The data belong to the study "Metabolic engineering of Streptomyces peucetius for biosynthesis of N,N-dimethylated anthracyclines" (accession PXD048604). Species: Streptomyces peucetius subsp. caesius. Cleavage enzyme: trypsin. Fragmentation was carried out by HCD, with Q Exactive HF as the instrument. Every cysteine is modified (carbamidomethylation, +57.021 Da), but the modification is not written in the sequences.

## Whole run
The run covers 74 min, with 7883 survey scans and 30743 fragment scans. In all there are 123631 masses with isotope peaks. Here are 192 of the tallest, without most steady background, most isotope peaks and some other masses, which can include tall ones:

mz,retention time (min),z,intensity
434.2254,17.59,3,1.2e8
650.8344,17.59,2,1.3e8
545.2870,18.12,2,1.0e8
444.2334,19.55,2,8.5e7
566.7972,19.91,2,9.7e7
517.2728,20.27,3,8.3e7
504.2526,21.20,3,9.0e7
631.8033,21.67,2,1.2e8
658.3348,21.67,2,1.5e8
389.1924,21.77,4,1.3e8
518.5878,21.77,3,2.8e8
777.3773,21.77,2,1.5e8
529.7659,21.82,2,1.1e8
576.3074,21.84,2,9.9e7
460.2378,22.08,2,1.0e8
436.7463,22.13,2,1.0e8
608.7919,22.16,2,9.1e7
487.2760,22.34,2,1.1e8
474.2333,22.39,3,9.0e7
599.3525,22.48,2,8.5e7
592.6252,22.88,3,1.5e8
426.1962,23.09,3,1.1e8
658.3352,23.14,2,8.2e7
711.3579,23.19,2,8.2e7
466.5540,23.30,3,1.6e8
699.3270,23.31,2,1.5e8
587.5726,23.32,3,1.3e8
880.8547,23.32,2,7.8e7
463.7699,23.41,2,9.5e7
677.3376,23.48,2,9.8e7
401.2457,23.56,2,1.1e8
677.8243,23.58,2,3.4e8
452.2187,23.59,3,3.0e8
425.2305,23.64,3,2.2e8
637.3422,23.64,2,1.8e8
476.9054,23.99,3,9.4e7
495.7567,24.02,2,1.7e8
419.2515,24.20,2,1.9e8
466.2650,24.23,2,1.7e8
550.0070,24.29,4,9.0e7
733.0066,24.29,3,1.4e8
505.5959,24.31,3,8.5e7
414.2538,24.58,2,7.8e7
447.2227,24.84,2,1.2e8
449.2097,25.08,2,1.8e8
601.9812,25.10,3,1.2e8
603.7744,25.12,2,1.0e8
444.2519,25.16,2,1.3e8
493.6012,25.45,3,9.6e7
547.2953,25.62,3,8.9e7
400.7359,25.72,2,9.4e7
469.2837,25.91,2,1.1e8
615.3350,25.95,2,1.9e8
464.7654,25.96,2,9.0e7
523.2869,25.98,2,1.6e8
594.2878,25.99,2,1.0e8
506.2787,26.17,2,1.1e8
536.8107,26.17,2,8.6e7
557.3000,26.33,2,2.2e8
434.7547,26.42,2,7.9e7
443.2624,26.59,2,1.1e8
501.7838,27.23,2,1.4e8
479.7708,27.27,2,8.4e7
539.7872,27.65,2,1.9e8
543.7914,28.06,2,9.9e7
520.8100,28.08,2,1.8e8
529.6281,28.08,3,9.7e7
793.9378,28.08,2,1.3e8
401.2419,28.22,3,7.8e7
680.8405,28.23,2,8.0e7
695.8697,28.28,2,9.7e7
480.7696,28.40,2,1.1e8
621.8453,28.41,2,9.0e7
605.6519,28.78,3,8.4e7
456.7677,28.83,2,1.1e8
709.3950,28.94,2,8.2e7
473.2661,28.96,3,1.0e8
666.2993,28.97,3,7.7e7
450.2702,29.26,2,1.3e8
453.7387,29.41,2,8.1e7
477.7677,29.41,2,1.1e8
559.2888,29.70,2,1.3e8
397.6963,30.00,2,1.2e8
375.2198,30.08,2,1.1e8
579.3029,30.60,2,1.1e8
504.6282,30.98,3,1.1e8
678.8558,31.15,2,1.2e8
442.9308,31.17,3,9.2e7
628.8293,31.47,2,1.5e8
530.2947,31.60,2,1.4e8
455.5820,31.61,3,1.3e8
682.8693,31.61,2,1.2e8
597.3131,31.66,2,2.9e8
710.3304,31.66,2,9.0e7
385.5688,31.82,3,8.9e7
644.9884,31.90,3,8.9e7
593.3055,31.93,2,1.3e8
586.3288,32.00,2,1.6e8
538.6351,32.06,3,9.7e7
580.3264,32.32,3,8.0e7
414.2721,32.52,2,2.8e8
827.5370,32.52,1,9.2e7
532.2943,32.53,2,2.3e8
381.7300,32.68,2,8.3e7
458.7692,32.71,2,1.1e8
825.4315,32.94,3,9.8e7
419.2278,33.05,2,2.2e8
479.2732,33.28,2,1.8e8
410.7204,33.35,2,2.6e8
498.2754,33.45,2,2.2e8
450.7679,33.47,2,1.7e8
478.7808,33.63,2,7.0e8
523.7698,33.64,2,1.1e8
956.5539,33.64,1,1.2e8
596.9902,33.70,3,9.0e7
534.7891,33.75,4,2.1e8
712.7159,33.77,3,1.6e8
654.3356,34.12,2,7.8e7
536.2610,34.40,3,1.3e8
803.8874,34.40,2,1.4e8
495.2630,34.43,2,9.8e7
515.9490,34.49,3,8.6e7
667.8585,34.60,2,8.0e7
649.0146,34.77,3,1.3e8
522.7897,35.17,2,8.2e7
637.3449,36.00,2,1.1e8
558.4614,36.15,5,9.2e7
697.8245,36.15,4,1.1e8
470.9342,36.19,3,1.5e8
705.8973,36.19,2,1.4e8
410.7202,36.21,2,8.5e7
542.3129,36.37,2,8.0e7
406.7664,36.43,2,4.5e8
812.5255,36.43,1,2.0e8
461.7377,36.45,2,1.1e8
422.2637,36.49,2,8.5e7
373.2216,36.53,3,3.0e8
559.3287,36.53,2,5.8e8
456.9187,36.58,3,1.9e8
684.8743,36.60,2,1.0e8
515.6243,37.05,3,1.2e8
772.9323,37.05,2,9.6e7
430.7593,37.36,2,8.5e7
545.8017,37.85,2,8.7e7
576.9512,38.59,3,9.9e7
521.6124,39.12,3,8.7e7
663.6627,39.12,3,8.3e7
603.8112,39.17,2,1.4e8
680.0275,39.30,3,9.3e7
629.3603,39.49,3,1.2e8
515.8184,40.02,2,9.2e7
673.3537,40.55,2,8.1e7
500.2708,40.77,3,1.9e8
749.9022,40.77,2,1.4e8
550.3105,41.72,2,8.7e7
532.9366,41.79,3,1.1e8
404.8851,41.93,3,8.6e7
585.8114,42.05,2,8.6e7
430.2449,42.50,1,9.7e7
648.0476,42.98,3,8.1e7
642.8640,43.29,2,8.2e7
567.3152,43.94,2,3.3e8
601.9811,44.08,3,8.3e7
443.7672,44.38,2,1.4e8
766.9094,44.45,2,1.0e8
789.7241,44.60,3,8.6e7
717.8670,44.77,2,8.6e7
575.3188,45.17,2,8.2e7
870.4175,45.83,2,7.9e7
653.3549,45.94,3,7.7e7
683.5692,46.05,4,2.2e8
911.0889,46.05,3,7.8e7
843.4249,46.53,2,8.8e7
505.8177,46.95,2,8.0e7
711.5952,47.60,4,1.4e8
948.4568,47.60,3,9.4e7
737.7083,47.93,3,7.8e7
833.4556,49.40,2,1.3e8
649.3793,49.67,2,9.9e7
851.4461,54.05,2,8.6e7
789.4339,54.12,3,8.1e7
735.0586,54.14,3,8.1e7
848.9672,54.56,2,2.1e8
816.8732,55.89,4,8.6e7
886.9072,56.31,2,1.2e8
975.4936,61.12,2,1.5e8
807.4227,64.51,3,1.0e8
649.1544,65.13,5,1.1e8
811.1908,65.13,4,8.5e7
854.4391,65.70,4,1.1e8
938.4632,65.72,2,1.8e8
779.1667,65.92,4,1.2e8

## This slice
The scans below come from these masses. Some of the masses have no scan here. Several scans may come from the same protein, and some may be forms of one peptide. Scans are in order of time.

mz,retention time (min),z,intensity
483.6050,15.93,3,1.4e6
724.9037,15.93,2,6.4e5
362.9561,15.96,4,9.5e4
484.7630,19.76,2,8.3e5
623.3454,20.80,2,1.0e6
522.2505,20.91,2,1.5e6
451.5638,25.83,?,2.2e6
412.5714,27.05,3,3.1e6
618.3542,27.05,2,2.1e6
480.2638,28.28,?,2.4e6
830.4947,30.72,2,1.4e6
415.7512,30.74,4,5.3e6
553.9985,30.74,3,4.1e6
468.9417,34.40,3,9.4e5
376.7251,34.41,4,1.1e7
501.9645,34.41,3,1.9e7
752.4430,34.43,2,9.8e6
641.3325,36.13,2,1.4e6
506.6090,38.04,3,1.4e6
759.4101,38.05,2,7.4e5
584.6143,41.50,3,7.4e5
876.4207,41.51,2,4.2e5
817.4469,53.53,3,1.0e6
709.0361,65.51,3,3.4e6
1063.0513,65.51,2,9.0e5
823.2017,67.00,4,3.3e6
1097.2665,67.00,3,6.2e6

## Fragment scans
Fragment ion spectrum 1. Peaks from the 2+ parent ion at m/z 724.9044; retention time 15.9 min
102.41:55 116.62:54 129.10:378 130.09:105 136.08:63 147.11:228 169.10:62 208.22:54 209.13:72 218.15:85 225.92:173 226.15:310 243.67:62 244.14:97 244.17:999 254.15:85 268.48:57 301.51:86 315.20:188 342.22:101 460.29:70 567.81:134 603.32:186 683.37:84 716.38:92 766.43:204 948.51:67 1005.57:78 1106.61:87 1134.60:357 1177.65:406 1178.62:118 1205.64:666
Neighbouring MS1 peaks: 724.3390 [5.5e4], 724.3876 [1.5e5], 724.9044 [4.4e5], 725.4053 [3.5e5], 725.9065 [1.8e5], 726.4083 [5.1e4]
Peptide matches:
#1 GRKPQQAPAAEAPK (prob. 90%)
Peak assignments:
y1-H2O: 129.10
y1-NH3: 130.09
y1: 147.11
int. AP: 169.10
y2-H2O: 226.15
y2: 244.17
y3: 315.20
b3: 342.22
b11 2+: 567.81
b12 2+: 603.32
y7: 683.37
p-NH3 2+: 716.38
b7: 766.43
b10: 1005.57
a11: 1106.61
b11: 1134.60
a12: 1177.65
b12: 1205.64

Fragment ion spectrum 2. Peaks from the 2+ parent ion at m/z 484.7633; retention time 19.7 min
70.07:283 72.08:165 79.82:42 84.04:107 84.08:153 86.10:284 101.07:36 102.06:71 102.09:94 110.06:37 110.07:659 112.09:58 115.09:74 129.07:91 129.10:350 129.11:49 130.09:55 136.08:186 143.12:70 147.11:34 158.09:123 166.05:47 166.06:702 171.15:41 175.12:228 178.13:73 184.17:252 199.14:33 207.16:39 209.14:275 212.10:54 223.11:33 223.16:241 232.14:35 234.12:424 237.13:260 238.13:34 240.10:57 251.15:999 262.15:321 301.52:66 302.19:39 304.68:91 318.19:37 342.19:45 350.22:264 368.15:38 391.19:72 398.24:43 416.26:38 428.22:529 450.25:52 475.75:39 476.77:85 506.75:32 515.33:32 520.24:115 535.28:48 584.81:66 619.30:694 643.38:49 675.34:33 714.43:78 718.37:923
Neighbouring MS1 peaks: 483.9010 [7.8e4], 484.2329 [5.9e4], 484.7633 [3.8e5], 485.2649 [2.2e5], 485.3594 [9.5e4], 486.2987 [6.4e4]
Peptide matches:
#1 IHVVEESR (prob. 99%)
Peak assignments:
immonium V: 72.08
immonium E-H2O: 84.04
immonium L/I: 86.10
immonium E: 102.06
immonium H: 110.07
immonium R-NH3: 112.09
immonium R: 129.11
y1-NH3: 158.09
int. VV-CO: 171.15
y1: 175.12
int. VV: 199.14
int. HV-CO: 209.14
a2: 223.16
int. HV: 237.13
b2: 251.15
y2: 262.15
b3: 350.22
y3: 391.19
y7 2+: 428.22
y4: 520.24
y5: 619.30
y6: 718.37

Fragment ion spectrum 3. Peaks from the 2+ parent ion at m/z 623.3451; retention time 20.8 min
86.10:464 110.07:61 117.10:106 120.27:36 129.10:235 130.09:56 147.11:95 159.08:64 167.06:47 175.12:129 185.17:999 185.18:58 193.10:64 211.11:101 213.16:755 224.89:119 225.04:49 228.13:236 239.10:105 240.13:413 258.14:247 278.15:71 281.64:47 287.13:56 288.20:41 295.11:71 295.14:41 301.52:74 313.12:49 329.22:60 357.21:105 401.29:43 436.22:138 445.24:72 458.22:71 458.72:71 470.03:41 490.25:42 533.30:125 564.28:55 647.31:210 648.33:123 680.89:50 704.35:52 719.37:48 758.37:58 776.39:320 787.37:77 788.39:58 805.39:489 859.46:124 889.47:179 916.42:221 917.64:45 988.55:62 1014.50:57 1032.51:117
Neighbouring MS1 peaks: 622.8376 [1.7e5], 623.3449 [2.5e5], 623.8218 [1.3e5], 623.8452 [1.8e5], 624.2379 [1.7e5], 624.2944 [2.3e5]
Peptide matches:
#1 ASVVIGADGKNSK (prob. 99%)
Peak assignments:
immonium L/I: 86.10
y1-H2O: 129.10
y1-NH3: 130.09
y1: 147.11
b2: 159.08
b3-H2O: 240.13
b3: 258.14
a4: 329.22
b4: 357.21
y9 2+: 445.24
y5: 533.30
y6: 648.33
y7: 719.37
y8-H2O: 758.37
y8: 776.39
y9: 889.47
y10: 988.55

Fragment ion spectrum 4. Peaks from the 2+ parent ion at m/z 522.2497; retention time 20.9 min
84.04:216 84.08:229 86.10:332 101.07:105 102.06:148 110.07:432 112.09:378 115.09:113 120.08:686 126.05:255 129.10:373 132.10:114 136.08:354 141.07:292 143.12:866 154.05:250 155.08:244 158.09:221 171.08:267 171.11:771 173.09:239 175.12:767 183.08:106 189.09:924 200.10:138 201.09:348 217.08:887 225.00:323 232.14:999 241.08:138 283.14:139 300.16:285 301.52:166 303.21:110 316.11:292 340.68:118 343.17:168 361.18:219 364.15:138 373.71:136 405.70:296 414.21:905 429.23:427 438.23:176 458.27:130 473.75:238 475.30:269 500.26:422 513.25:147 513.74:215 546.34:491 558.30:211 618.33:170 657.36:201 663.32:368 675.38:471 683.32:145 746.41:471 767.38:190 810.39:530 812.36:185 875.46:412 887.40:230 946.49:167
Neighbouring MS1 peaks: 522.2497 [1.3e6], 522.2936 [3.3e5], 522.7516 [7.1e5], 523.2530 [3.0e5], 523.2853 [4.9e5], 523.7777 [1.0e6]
Peptide matches:
#1 SEFYREGR (prob. 98%)
Peak assignments:
immonium E-H2O: 84.04
immonium E: 102.06
immonium R-NH3: 112.09
immonium F: 120.08
immonium Y: 136.08
y1-NH3: 158.09
y1: 175.12
a2: 189.09
b2: 217.08
y2: 232.14
y5 2+: 340.68
y3-H2O: 343.17
y3: 361.18
b3: 364.15
y6-NH3 2+: 405.70
y6 2+: 414.21
y4-NH3: 500.26
p-H2O 2+: 513.25
p-NH3 2+: 513.74
y5-NH3: 663.32
b5: 683.32
y6-NH3: 810.39
b6: 812.36

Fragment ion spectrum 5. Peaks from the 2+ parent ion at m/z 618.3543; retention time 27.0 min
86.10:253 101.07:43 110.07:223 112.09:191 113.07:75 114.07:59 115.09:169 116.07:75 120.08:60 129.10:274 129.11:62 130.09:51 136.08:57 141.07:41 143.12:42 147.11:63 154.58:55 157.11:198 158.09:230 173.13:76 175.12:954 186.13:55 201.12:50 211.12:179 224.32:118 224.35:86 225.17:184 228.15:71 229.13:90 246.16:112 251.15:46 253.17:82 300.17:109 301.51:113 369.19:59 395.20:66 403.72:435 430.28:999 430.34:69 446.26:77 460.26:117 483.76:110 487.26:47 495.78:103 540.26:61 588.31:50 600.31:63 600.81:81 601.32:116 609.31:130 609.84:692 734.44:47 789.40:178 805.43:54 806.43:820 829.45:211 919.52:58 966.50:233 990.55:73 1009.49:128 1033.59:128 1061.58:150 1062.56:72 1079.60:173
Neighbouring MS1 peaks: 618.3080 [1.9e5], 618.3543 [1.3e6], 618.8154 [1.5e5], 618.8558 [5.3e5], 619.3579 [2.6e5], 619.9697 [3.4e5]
Peptide matches:
#1 RLHGLNDIAAR (prob. 99%)
Peak assignments:
immonium L/I: 86.10
immonium H: 110.07
immonium R-NH3: 112.09
a1: 129.11
y1-H2O: 157.11
y1-NH3: 158.09
y1: 175.12
y2-H2O: 228.15
y2-NH3: 229.13
y2: 246.16
int. LH: 251.15
b2-NH3: 253.17
y3-NH3: 300.17
b7-NH3 2+: 395.20
b7 2+: 403.72
y4: 430.28
b4-H2O: 446.26
b8 2+: 460.26
y9 2+: 483.76
b9-NH3 2+: 487.26
b9 2+: 495.78
p-NH3 2+: 609.84
b7-NH3: 789.40
b7: 806.43
y8: 829.45
b8: 919.52
y9: 966.50
b9: 990.55
a10: 1033.59
b10: 1061.58
y10-NH3: 1062.56
y10: 1079.60

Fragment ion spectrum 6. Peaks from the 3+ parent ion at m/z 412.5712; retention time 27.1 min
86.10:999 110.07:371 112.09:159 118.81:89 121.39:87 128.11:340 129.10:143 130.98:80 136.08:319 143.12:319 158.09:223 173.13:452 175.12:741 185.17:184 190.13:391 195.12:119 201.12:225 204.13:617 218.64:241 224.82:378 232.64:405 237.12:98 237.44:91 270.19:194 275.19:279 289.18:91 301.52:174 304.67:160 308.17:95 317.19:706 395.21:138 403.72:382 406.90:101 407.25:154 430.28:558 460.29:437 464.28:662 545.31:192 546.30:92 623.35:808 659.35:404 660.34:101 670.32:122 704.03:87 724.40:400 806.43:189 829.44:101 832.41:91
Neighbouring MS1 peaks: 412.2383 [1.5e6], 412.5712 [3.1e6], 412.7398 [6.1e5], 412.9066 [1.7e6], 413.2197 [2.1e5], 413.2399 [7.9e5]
Same neutral mass as scan 5, at another charge and at about the same time. The peaks in common include scan 5's b7, b7 2+, y1 and y4.
Peptide matches:
#1 RLHGLNDIAAR (prob. 99%)
Peak assignments:
immonium L/I: 86.10
immonium H: 110.07
immonium R-NH3: 112.09
y1-NH3: 158.09
y1: 175.12
b3-H2O 2+: 195.12
b3 2+: 204.13
b4 2+: 232.64
b2: 270.19
b5 2+: 289.18
y3: 317.19
b7-NH3 2+: 395.21
b7 2+: 403.72
p-NH3 3+: 406.90
b3: 407.25
y4: 430.28
b4: 464.28
y5: 545.31
y6: 659.35
b7: 806.43

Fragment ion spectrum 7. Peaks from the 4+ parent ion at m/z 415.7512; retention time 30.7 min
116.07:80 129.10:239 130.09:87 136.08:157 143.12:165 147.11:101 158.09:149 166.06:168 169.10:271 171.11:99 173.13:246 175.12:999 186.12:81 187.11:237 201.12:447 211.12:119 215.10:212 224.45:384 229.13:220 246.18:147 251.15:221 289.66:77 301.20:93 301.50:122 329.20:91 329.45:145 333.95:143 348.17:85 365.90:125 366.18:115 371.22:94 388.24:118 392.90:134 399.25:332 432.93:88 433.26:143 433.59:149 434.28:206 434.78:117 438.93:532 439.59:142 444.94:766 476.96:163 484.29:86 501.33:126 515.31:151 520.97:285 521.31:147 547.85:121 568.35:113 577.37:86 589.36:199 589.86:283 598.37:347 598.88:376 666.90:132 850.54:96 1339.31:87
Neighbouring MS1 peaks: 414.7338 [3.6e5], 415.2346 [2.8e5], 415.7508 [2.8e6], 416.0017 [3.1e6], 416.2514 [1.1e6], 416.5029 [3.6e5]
Peptide matches:
#1 VDIHTARPGIVIGRR (prob. 99%)
Peak assignments:
y3 3+: 130.09
int. GI-CO: 143.12
y1-NH3: 158.09
int. GI: 171.11
y1: 175.12
a2: 187.11
b2: 215.10
int. IH: 251.15
int. TAR: 329.20
y12 4+: 333.95
int. DIH: 366.18
y3-NH3: 371.22
y3: 388.24
y11 3+: 399.25
y8 2+: 434.28
y12 3+: 444.94
y4-NH3: 484.29
y4: 501.33
y14 3+: 520.97
y10 2+: 547.85
y11-H2O 2+: 589.36
y11-NH3 2+: 589.86
y11 2+: 598.37
y11 2+ isotope: 598.88
y12 2+: 666.90
y8-NH3: 850.54

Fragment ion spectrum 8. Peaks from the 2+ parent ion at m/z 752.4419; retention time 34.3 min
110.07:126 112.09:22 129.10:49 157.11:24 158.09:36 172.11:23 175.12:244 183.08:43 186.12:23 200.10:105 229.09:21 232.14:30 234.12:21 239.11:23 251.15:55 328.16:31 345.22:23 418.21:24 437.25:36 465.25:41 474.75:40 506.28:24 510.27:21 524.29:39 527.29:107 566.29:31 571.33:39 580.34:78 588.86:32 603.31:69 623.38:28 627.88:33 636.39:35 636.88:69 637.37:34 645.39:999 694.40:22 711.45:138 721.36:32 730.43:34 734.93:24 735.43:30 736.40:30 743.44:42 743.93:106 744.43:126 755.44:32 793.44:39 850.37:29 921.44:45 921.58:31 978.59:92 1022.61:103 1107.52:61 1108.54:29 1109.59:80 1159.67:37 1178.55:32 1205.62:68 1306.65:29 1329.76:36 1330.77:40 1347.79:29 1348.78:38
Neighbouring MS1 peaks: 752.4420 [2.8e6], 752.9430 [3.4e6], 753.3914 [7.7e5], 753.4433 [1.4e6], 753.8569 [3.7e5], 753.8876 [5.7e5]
Relative to scan 7, the neutral mass is about 156.11 Da lighter. The peaks in common include scan 7's y1. Shifted by that mass, divided by the ion's charge: that scan's y3 to 232.14 (y2 here), y4 to 345.22 (y3 here), y12 2+ to 588.86 (y11 2+ here).
Peptide matches:
#1 VDIHTARPGIVIGR (prob. 99%)
Peak assignments:
immonium H: 110.07
immonium R-NH3: 112.09
y1-H2O: 157.11
y1-NH3: 158.09
y1: 175.12
y2: 232.14
int. HT: 239.11
int. IH: 251.15
y3: 345.22
a4: 437.25
b4: 465.25
b5: 566.29
b11-H2O 2+: 571.33
b11 2+: 580.34
y11 2+: 588.86
b12-H2O 2+: 627.88
y12-H2O 2+: 636.39
b12 2+: 636.88
y12 2+: 645.39
y13-NH3 2+: 694.40
y7: 711.45
p-H2O 2+: 743.44
p-NH3 2+: 743.93
p-NH3 2+ isotope: 744.43
b7: 793.44
y10-NH3: 1022.61
b11: 1159.67
b13: 1329.76
b13 isotope: 1330.77
Likely co-fragmented peptide: AQQAWAETNPYAR (2+), giving b2 200.10, b3 328.16, y4 506.28, y6 721.36, y9 1107.52

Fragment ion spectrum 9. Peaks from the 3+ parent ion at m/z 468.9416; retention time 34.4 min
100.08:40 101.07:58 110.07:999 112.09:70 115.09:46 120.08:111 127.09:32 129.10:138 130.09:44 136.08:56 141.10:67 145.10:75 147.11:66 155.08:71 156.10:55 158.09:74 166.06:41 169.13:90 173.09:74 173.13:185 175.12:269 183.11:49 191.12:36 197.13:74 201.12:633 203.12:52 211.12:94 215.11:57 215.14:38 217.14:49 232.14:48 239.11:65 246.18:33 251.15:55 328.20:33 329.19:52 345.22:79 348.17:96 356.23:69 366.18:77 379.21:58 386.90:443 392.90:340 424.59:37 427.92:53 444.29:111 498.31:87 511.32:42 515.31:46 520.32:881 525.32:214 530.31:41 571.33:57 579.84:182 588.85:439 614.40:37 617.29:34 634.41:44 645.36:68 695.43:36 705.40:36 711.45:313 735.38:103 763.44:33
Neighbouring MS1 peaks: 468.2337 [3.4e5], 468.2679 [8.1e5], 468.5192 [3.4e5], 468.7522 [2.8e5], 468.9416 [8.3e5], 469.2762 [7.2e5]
Compared with scan 8, this peptide measures about 99.07 Da lighter. Shared peaks include that scan's y1, y2, y3, y7 and y11 2+. Moved by the same mass: that scan's b4 to 366.18 (b3 here).
Peptide matches:
#1 DIHTARPGIVIGR (prob. 99%)
Peak assignments:
immonium H: 110.07
immonium R-NH3: 112.09
int. PG-CO: 127.09
int. TA-CO: 145.10
int. PG: 155.08
y1-NH3: 158.09
int. TA: 173.09
y1: 175.12
a2: 201.12
int. HT-CO: 211.12
y2-NH3: 215.11
y2: 232.14
int. HT: 239.11
int. IH: 251.15
y3-NH3: 328.20
int. TAR: 329.19
y3: 345.22
b3-H2O: 348.17
y7 2+: 356.23
b3: 366.18
y11 3+: 392.90
y4: 444.29
y10-H2O 2+: 511.32
y10 2+: 520.32
y11-H2O 2+: 579.84
y11 2+: 588.85
y6: 614.40
y7: 711.45

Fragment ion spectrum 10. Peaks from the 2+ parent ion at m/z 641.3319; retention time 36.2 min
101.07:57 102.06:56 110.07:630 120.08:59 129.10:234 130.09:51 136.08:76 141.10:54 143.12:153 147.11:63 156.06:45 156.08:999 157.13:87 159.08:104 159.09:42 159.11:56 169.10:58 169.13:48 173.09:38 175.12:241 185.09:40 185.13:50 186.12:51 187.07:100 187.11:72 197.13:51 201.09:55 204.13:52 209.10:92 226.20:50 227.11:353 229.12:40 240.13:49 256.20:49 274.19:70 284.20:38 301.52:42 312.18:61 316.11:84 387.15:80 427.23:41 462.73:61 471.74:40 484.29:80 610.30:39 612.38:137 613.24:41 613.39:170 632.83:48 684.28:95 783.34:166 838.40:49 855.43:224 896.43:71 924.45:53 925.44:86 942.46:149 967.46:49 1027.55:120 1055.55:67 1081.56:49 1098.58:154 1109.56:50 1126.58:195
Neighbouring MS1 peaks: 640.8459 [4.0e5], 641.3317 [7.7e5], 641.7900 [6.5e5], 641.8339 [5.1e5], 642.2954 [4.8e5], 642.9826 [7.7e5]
Peptide matches:
#1 QGARDVIDSIAH (prob. 90%)
Peak assignments:
a1: 101.07
immonium H: 110.07
y1: 156.08
int. IA-CO: 157.13
int. IA: 185.13
y2-H2O: 209.10
y2: 227.11
y4: 427.23
b9-H2O 2+: 462.73
b9 2+: 471.74
int. RDVI: 484.29
b6-NH3: 610.30
p-NH3 2+: 632.83
b8-NH3: 838.40
b8: 855.43
b9-H2O: 924.45
b9-NH3: 925.44
b9: 942.46
a10: 1027.55
b10: 1055.55
a11: 1098.58
b11-NH3: 1109.56
b11: 1126.58
Likely co-fragmented peptide: DAEALVAYCDR (2+), giving y1 175.12, b2 187.07, b3 316.11, b4 387.15, y4 613.24, y5 684.28, y6 783.34, y7 896.43, y8 967.46

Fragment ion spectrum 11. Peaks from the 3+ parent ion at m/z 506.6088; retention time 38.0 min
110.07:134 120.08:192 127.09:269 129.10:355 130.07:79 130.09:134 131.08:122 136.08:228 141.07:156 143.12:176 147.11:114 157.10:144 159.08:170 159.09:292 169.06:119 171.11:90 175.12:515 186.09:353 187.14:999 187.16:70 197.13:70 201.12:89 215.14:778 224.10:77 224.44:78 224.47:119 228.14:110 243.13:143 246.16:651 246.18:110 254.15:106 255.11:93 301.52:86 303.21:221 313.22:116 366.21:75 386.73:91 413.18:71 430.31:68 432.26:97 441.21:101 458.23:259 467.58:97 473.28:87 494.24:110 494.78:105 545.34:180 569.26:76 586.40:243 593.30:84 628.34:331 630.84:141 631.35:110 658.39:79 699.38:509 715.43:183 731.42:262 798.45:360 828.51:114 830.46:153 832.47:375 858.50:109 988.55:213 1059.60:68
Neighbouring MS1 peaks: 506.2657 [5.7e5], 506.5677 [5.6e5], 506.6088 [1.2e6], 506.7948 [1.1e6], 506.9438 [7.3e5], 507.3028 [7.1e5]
Peptide matches:
#1 VGTGGSAGVTWLEKR (prob. 99%)
Peak assignments:
a2: 129.10
b2: 157.10
immonium W: 159.09
y1: 175.12
int. AGV: 228.14
y2: 303.21
y5 2+: 366.21
y3: 432.26
b6-H2O: 441.21
y8 2+: 494.78
y4: 545.34
b8-H2O: 569.26
y12 2+: 630.84
y5: 731.42
y6: 832.47
y8: 988.55
y9: 1059.60

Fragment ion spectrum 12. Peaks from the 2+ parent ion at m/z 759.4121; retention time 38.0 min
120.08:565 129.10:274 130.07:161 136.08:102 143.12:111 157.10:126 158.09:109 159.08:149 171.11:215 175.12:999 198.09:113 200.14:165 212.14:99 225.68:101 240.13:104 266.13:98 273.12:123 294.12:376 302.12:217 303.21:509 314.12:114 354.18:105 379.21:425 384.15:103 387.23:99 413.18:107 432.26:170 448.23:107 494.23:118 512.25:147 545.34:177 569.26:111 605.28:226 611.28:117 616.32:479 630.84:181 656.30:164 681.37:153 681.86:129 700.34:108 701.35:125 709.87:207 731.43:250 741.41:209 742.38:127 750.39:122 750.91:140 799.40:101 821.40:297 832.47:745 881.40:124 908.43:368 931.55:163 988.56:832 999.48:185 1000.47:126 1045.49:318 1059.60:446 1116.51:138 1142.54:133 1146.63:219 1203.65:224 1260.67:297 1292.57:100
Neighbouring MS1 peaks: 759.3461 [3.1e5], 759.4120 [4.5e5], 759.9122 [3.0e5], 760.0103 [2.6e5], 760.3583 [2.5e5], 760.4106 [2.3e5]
Same neutral mass as scan 11, in a different charge state and at about the same time. Shared peaks include that scan's y2, y3, y4, y5, y6, y8, y9 and y12 2+.
Peptide matches:
#1 VGTGGSAGVTWLEKR (prob. 99%)
Peak assignments:
a2: 129.10
b2: 157.10
y1-NH3: 158.09
int. GT: 159.08
y1: 175.12
b3-H2O: 240.13
int. GTGG: 273.12
y2: 303.21
b5-H2O: 354.18
y3: 432.26
b7-H2O: 512.25
y4: 545.34
b8-H2O: 569.26
y12 2+: 630.84
y13 2+: 681.37
y14-NH3 2+: 701.35
y14 2+: 709.87
y5: 731.43
p-H2O 2+: 750.39
p-NH3 2+: 750.91
y6: 832.47
y7: 931.55
y8: 988.56
y9: 1059.60
y10: 1146.63
y11: 1203.65
y12: 1260.67

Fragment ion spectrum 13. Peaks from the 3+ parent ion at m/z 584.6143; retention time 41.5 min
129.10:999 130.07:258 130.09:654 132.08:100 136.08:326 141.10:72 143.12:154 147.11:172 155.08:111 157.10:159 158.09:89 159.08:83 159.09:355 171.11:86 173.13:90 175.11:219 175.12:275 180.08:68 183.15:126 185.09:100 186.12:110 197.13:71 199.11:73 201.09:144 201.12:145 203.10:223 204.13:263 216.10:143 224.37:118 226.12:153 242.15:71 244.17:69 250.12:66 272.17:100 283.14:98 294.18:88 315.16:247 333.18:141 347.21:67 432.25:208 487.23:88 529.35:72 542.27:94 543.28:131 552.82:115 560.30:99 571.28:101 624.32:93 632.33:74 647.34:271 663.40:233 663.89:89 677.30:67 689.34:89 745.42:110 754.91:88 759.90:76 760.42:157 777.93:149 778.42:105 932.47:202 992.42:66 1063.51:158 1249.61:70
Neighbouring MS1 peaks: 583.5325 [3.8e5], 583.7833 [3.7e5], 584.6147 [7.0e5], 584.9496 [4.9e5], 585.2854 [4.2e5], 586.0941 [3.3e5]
Peptide matches:
#1 TTGDKWMGDLSQVEGK (prob. 99%)
Peak assignments:
y1-H2O: 129.10
y1-NH3: 130.09
y1: 147.11
immonium W: 159.09
a2: 175.11
b2-H2O: 185.09
y2-H2O: 186.12
b2: 203.10
y2: 204.13
y3-H2O: 315.16
y3: 333.18
y4: 432.25
int. GDKW: 487.23
y5-NH3: 543.28
y5: 560.30
y6: 647.34
b6: 689.34
y7: 760.42
y9: 932.47
b9: 992.42
y10: 1063.51
y11: 1249.61

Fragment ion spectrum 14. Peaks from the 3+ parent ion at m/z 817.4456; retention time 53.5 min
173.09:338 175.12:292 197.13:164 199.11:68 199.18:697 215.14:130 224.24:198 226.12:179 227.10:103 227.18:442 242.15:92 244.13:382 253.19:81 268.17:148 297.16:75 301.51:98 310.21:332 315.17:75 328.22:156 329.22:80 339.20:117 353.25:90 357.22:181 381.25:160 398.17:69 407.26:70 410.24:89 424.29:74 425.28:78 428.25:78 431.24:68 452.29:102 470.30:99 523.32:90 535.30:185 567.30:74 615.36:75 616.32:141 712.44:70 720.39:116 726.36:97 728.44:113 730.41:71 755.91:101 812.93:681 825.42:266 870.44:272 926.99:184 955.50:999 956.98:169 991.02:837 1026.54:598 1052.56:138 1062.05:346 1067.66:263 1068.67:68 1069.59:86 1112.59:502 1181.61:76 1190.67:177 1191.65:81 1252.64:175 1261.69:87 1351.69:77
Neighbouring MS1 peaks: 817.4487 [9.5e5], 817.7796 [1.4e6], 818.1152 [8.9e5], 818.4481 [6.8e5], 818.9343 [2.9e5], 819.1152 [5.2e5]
Peptide matches:
#1 LLTAAAGLDNAAVAEPSRLPGWTR (prob. 99%)
Peak assignments:
int. TA: 173.09
y1: 175.12
int. LT-H2O: 197.13
int. EP-CO: 199.11
a2: 199.18
int. LT: 215.14
int. TAA-H2O: 226.12
int. EP: 227.10
b2: 227.18
int. AGL: 242.15
int. TAA: 244.13
int. LPG: 268.17
b3-H2O: 310.21
int. TAAA: 315.17
b3: 328.22
int. LTAA: 357.22
b4-H2O: 381.25
b5-H2O: 452.29
b5: 470.30
b6-H2O: 523.32
y9 2+: 535.30
y5: 616.32
y13 2+: 720.39
y14 2+: 755.91
y15 2+: 812.93
y16 2+: 870.44
y17 2+: 926.99
y18 2+: 955.50
y19 2+: 991.02
y20 2+: 1026.54
y9-NH3: 1052.56
y21 2+: 1062.05
y9: 1069.59
y22 2+: 1112.59
y10-NH3: 1181.61
y11-NH3: 1252.64

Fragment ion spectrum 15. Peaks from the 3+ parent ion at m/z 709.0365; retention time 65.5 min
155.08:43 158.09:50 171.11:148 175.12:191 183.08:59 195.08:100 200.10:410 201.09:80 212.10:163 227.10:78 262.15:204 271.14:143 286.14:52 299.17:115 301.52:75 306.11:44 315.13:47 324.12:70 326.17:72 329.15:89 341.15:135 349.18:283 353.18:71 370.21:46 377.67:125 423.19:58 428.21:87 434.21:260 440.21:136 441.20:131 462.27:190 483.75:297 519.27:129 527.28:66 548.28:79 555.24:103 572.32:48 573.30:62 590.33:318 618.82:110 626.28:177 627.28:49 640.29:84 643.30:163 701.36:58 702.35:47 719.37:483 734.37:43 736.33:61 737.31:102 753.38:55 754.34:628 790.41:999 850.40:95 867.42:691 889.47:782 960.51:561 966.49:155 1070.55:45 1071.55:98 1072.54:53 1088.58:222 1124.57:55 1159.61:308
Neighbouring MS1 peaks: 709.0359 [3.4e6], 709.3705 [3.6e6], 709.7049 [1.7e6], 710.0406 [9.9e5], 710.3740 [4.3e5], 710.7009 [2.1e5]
Peptide matches:
#1 NPEVDAQLVAQAVAEQLSSR (prob. 99%)
Peak assignments:
y1-NH3: 158.09
int. VA: 171.11
y1: 175.12
int. AE-H2O: 183.08
b2-NH3: 195.08
int. AQ: 200.10
int. AE: 201.09
b2: 212.10
int. PE: 227.10
y2: 262.15
int. AQA: 271.14
int. VDA: 286.14
int. VAQ: 299.17
int. DAQ: 315.13
b3-NH3: 324.12
int. PEV: 326.17
int. AEQ: 329.15
b3: 341.15
y3: 349.18
int. VAQA: 370.21
b4-NH3: 423.19
int. DAQL: 428.21
b4: 440.21
int. PEVD: 441.20
y4: 462.27
b5: 555.24
y5-H2O: 572.32
y5-NH3: 573.30
y5: 590.33
b6: 626.28
int. PEVDAQ: 640.29
y6-H2O: 701.36
y6: 719.37
b7-H2O: 736.33
b7-NH3: 737.31
b7: 754.34
y7: 790.41
b8-NH3: 850.40
b8: 867.42
y8: 889.47
y9: 960.51
b9: 966.49
y10-H2O: 1070.55
y10-NH3: 1071.55
y10: 1088.58
y11: 1159.61

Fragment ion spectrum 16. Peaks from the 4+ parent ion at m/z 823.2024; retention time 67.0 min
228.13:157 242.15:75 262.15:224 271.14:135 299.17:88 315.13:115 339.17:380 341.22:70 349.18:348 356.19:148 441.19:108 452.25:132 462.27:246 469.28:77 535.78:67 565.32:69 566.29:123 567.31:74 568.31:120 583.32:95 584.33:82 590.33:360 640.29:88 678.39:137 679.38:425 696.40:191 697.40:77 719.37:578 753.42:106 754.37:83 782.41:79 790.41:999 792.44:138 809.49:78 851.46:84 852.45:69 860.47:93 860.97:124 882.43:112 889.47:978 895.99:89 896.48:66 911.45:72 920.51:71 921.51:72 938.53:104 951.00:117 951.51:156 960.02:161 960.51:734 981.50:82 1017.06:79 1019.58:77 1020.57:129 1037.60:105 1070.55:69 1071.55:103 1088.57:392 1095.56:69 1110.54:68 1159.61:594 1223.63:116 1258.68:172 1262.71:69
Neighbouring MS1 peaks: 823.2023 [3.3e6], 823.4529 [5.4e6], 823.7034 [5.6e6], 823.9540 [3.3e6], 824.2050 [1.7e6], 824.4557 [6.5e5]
Compared with scan 15, the neutral mass is about 1164.69 Da heavier. Shared peaks include that scan's y4, y5, y6, y7, y8, y9, y10 and y11.
Peptide matches:
#1 QVQLNILEVKNPEVDAQLVAQAVAEQLSSR (prob. 99%)
Peak assignments:
b2: 228.13
int. QL: 242.15
y2: 262.15
int. AQA: 271.14
int. VAQ: 299.17
int. DAQ: 315.13
b3-NH3: 339.17
int. VQL: 341.22
y3: 349.18
b3: 356.19
b4-NH3: 452.25
y4: 462.27
b4: 469.28
y10-H2O 2+: 535.78
b5-H2O: 565.32
b5-NH3: 566.29
b5: 583.32
y5: 590.33
b6-H2O: 678.39
b6-NH3: 679.38
b6: 696.40
y6: 719.37
b13 2+: 753.42
y7: 790.41
b7: 809.49
b15-H2O 2+: 851.46
b15 2+: 860.47
b15 2+ isotope: 860.97
y8: 889.47
b16 2+: 895.99
b8-H2O: 920.51
b8-NH3: 921.51
b8: 938.53
b17-H2O 2+: 951.00
b17-NH3 2+: 951.51
b17 2+: 960.02
y9: 960.51
b9-H2O: 1019.58
b9-NH3: 1020.57
b9: 1037.60
y10-H2O: 1070.55
y10-NH3: 1071.55
y10: 1088.57
y11: 1159.61
y12: 1258.68
b11-NH3: 1262.71

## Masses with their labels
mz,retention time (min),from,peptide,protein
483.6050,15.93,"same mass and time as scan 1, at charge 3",GRKPQQAPAAEAPK,rpsC
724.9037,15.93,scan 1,GRKPQQAPAAEAPK,rpsC
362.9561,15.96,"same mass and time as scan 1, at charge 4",GRKPQQAPAAEAPK,rpsC
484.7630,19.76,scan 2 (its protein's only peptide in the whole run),IHVVEESR,Diiron oxygenase (A0ABY6I1D8) (rests on one peptide)
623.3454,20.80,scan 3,ASVVIGADGKNSK,-
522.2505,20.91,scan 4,SEFYREGR,rpsC
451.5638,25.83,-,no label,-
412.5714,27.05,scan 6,RLHGLNDIAAR,-
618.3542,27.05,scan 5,RLHGLNDIAAR,-
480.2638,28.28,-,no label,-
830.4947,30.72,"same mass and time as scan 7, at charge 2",VDIHTARPGIVIGRR,rpsC
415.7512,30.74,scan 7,VDIHTARPGIVIGRR,rpsC
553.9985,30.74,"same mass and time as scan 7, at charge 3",VDIHTARPGIVIGRR,rpsC
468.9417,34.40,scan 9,DIHTARPGIVIGR,rpsC
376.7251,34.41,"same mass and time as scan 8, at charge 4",VDIHTARPGIVIGR,rpsC
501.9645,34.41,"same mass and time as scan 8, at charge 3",VDIHTARPGIVIGR,rpsC
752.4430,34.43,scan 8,VDIHTARPGIVIGR,rpsC
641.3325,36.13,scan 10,QGARDVIDSIAH,hemC
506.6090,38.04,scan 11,VGTGGSAGVTWLEKR,-
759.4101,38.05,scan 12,VGTGGSAGVTWLEKR,-
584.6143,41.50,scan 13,TTGDKWMGDLSQVEGK,hemC
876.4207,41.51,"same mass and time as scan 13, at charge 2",TTGDKWMGDLSQVEGK,hemC
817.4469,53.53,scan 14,LLTAAAGLDNAAVAEPSRLPGWTR,-
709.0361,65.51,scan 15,NPEVDAQLVAQAVAEQLSSR,rpsC
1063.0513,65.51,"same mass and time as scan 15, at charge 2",NPEVDAQLVAQAVAEQLSSR,rpsC
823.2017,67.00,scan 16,QVQLNILEVKNPEVDAQLVAQAVAEQLSSR,rpsC
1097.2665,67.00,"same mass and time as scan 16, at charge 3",QVQLNILEVKNPEVDAQLVAQAVAEQLSSR,rpsC

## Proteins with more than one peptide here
- Scans 1, 4, 7, 8, 9, 15 and 16: 7 peptides of Small ribosomal subunit protein uS3 (rpsC, A0ABY6ID65). These scans cover residues 65-79, 97-126, 164-171 and 246-259 of its 276 residues.
- Scans 10 and 13: 2 peptides of Porphobilinogen deaminase (hemC, A0ABY6I6J3). These scans cover residues 43-58 and 299-310 of its 310 residues.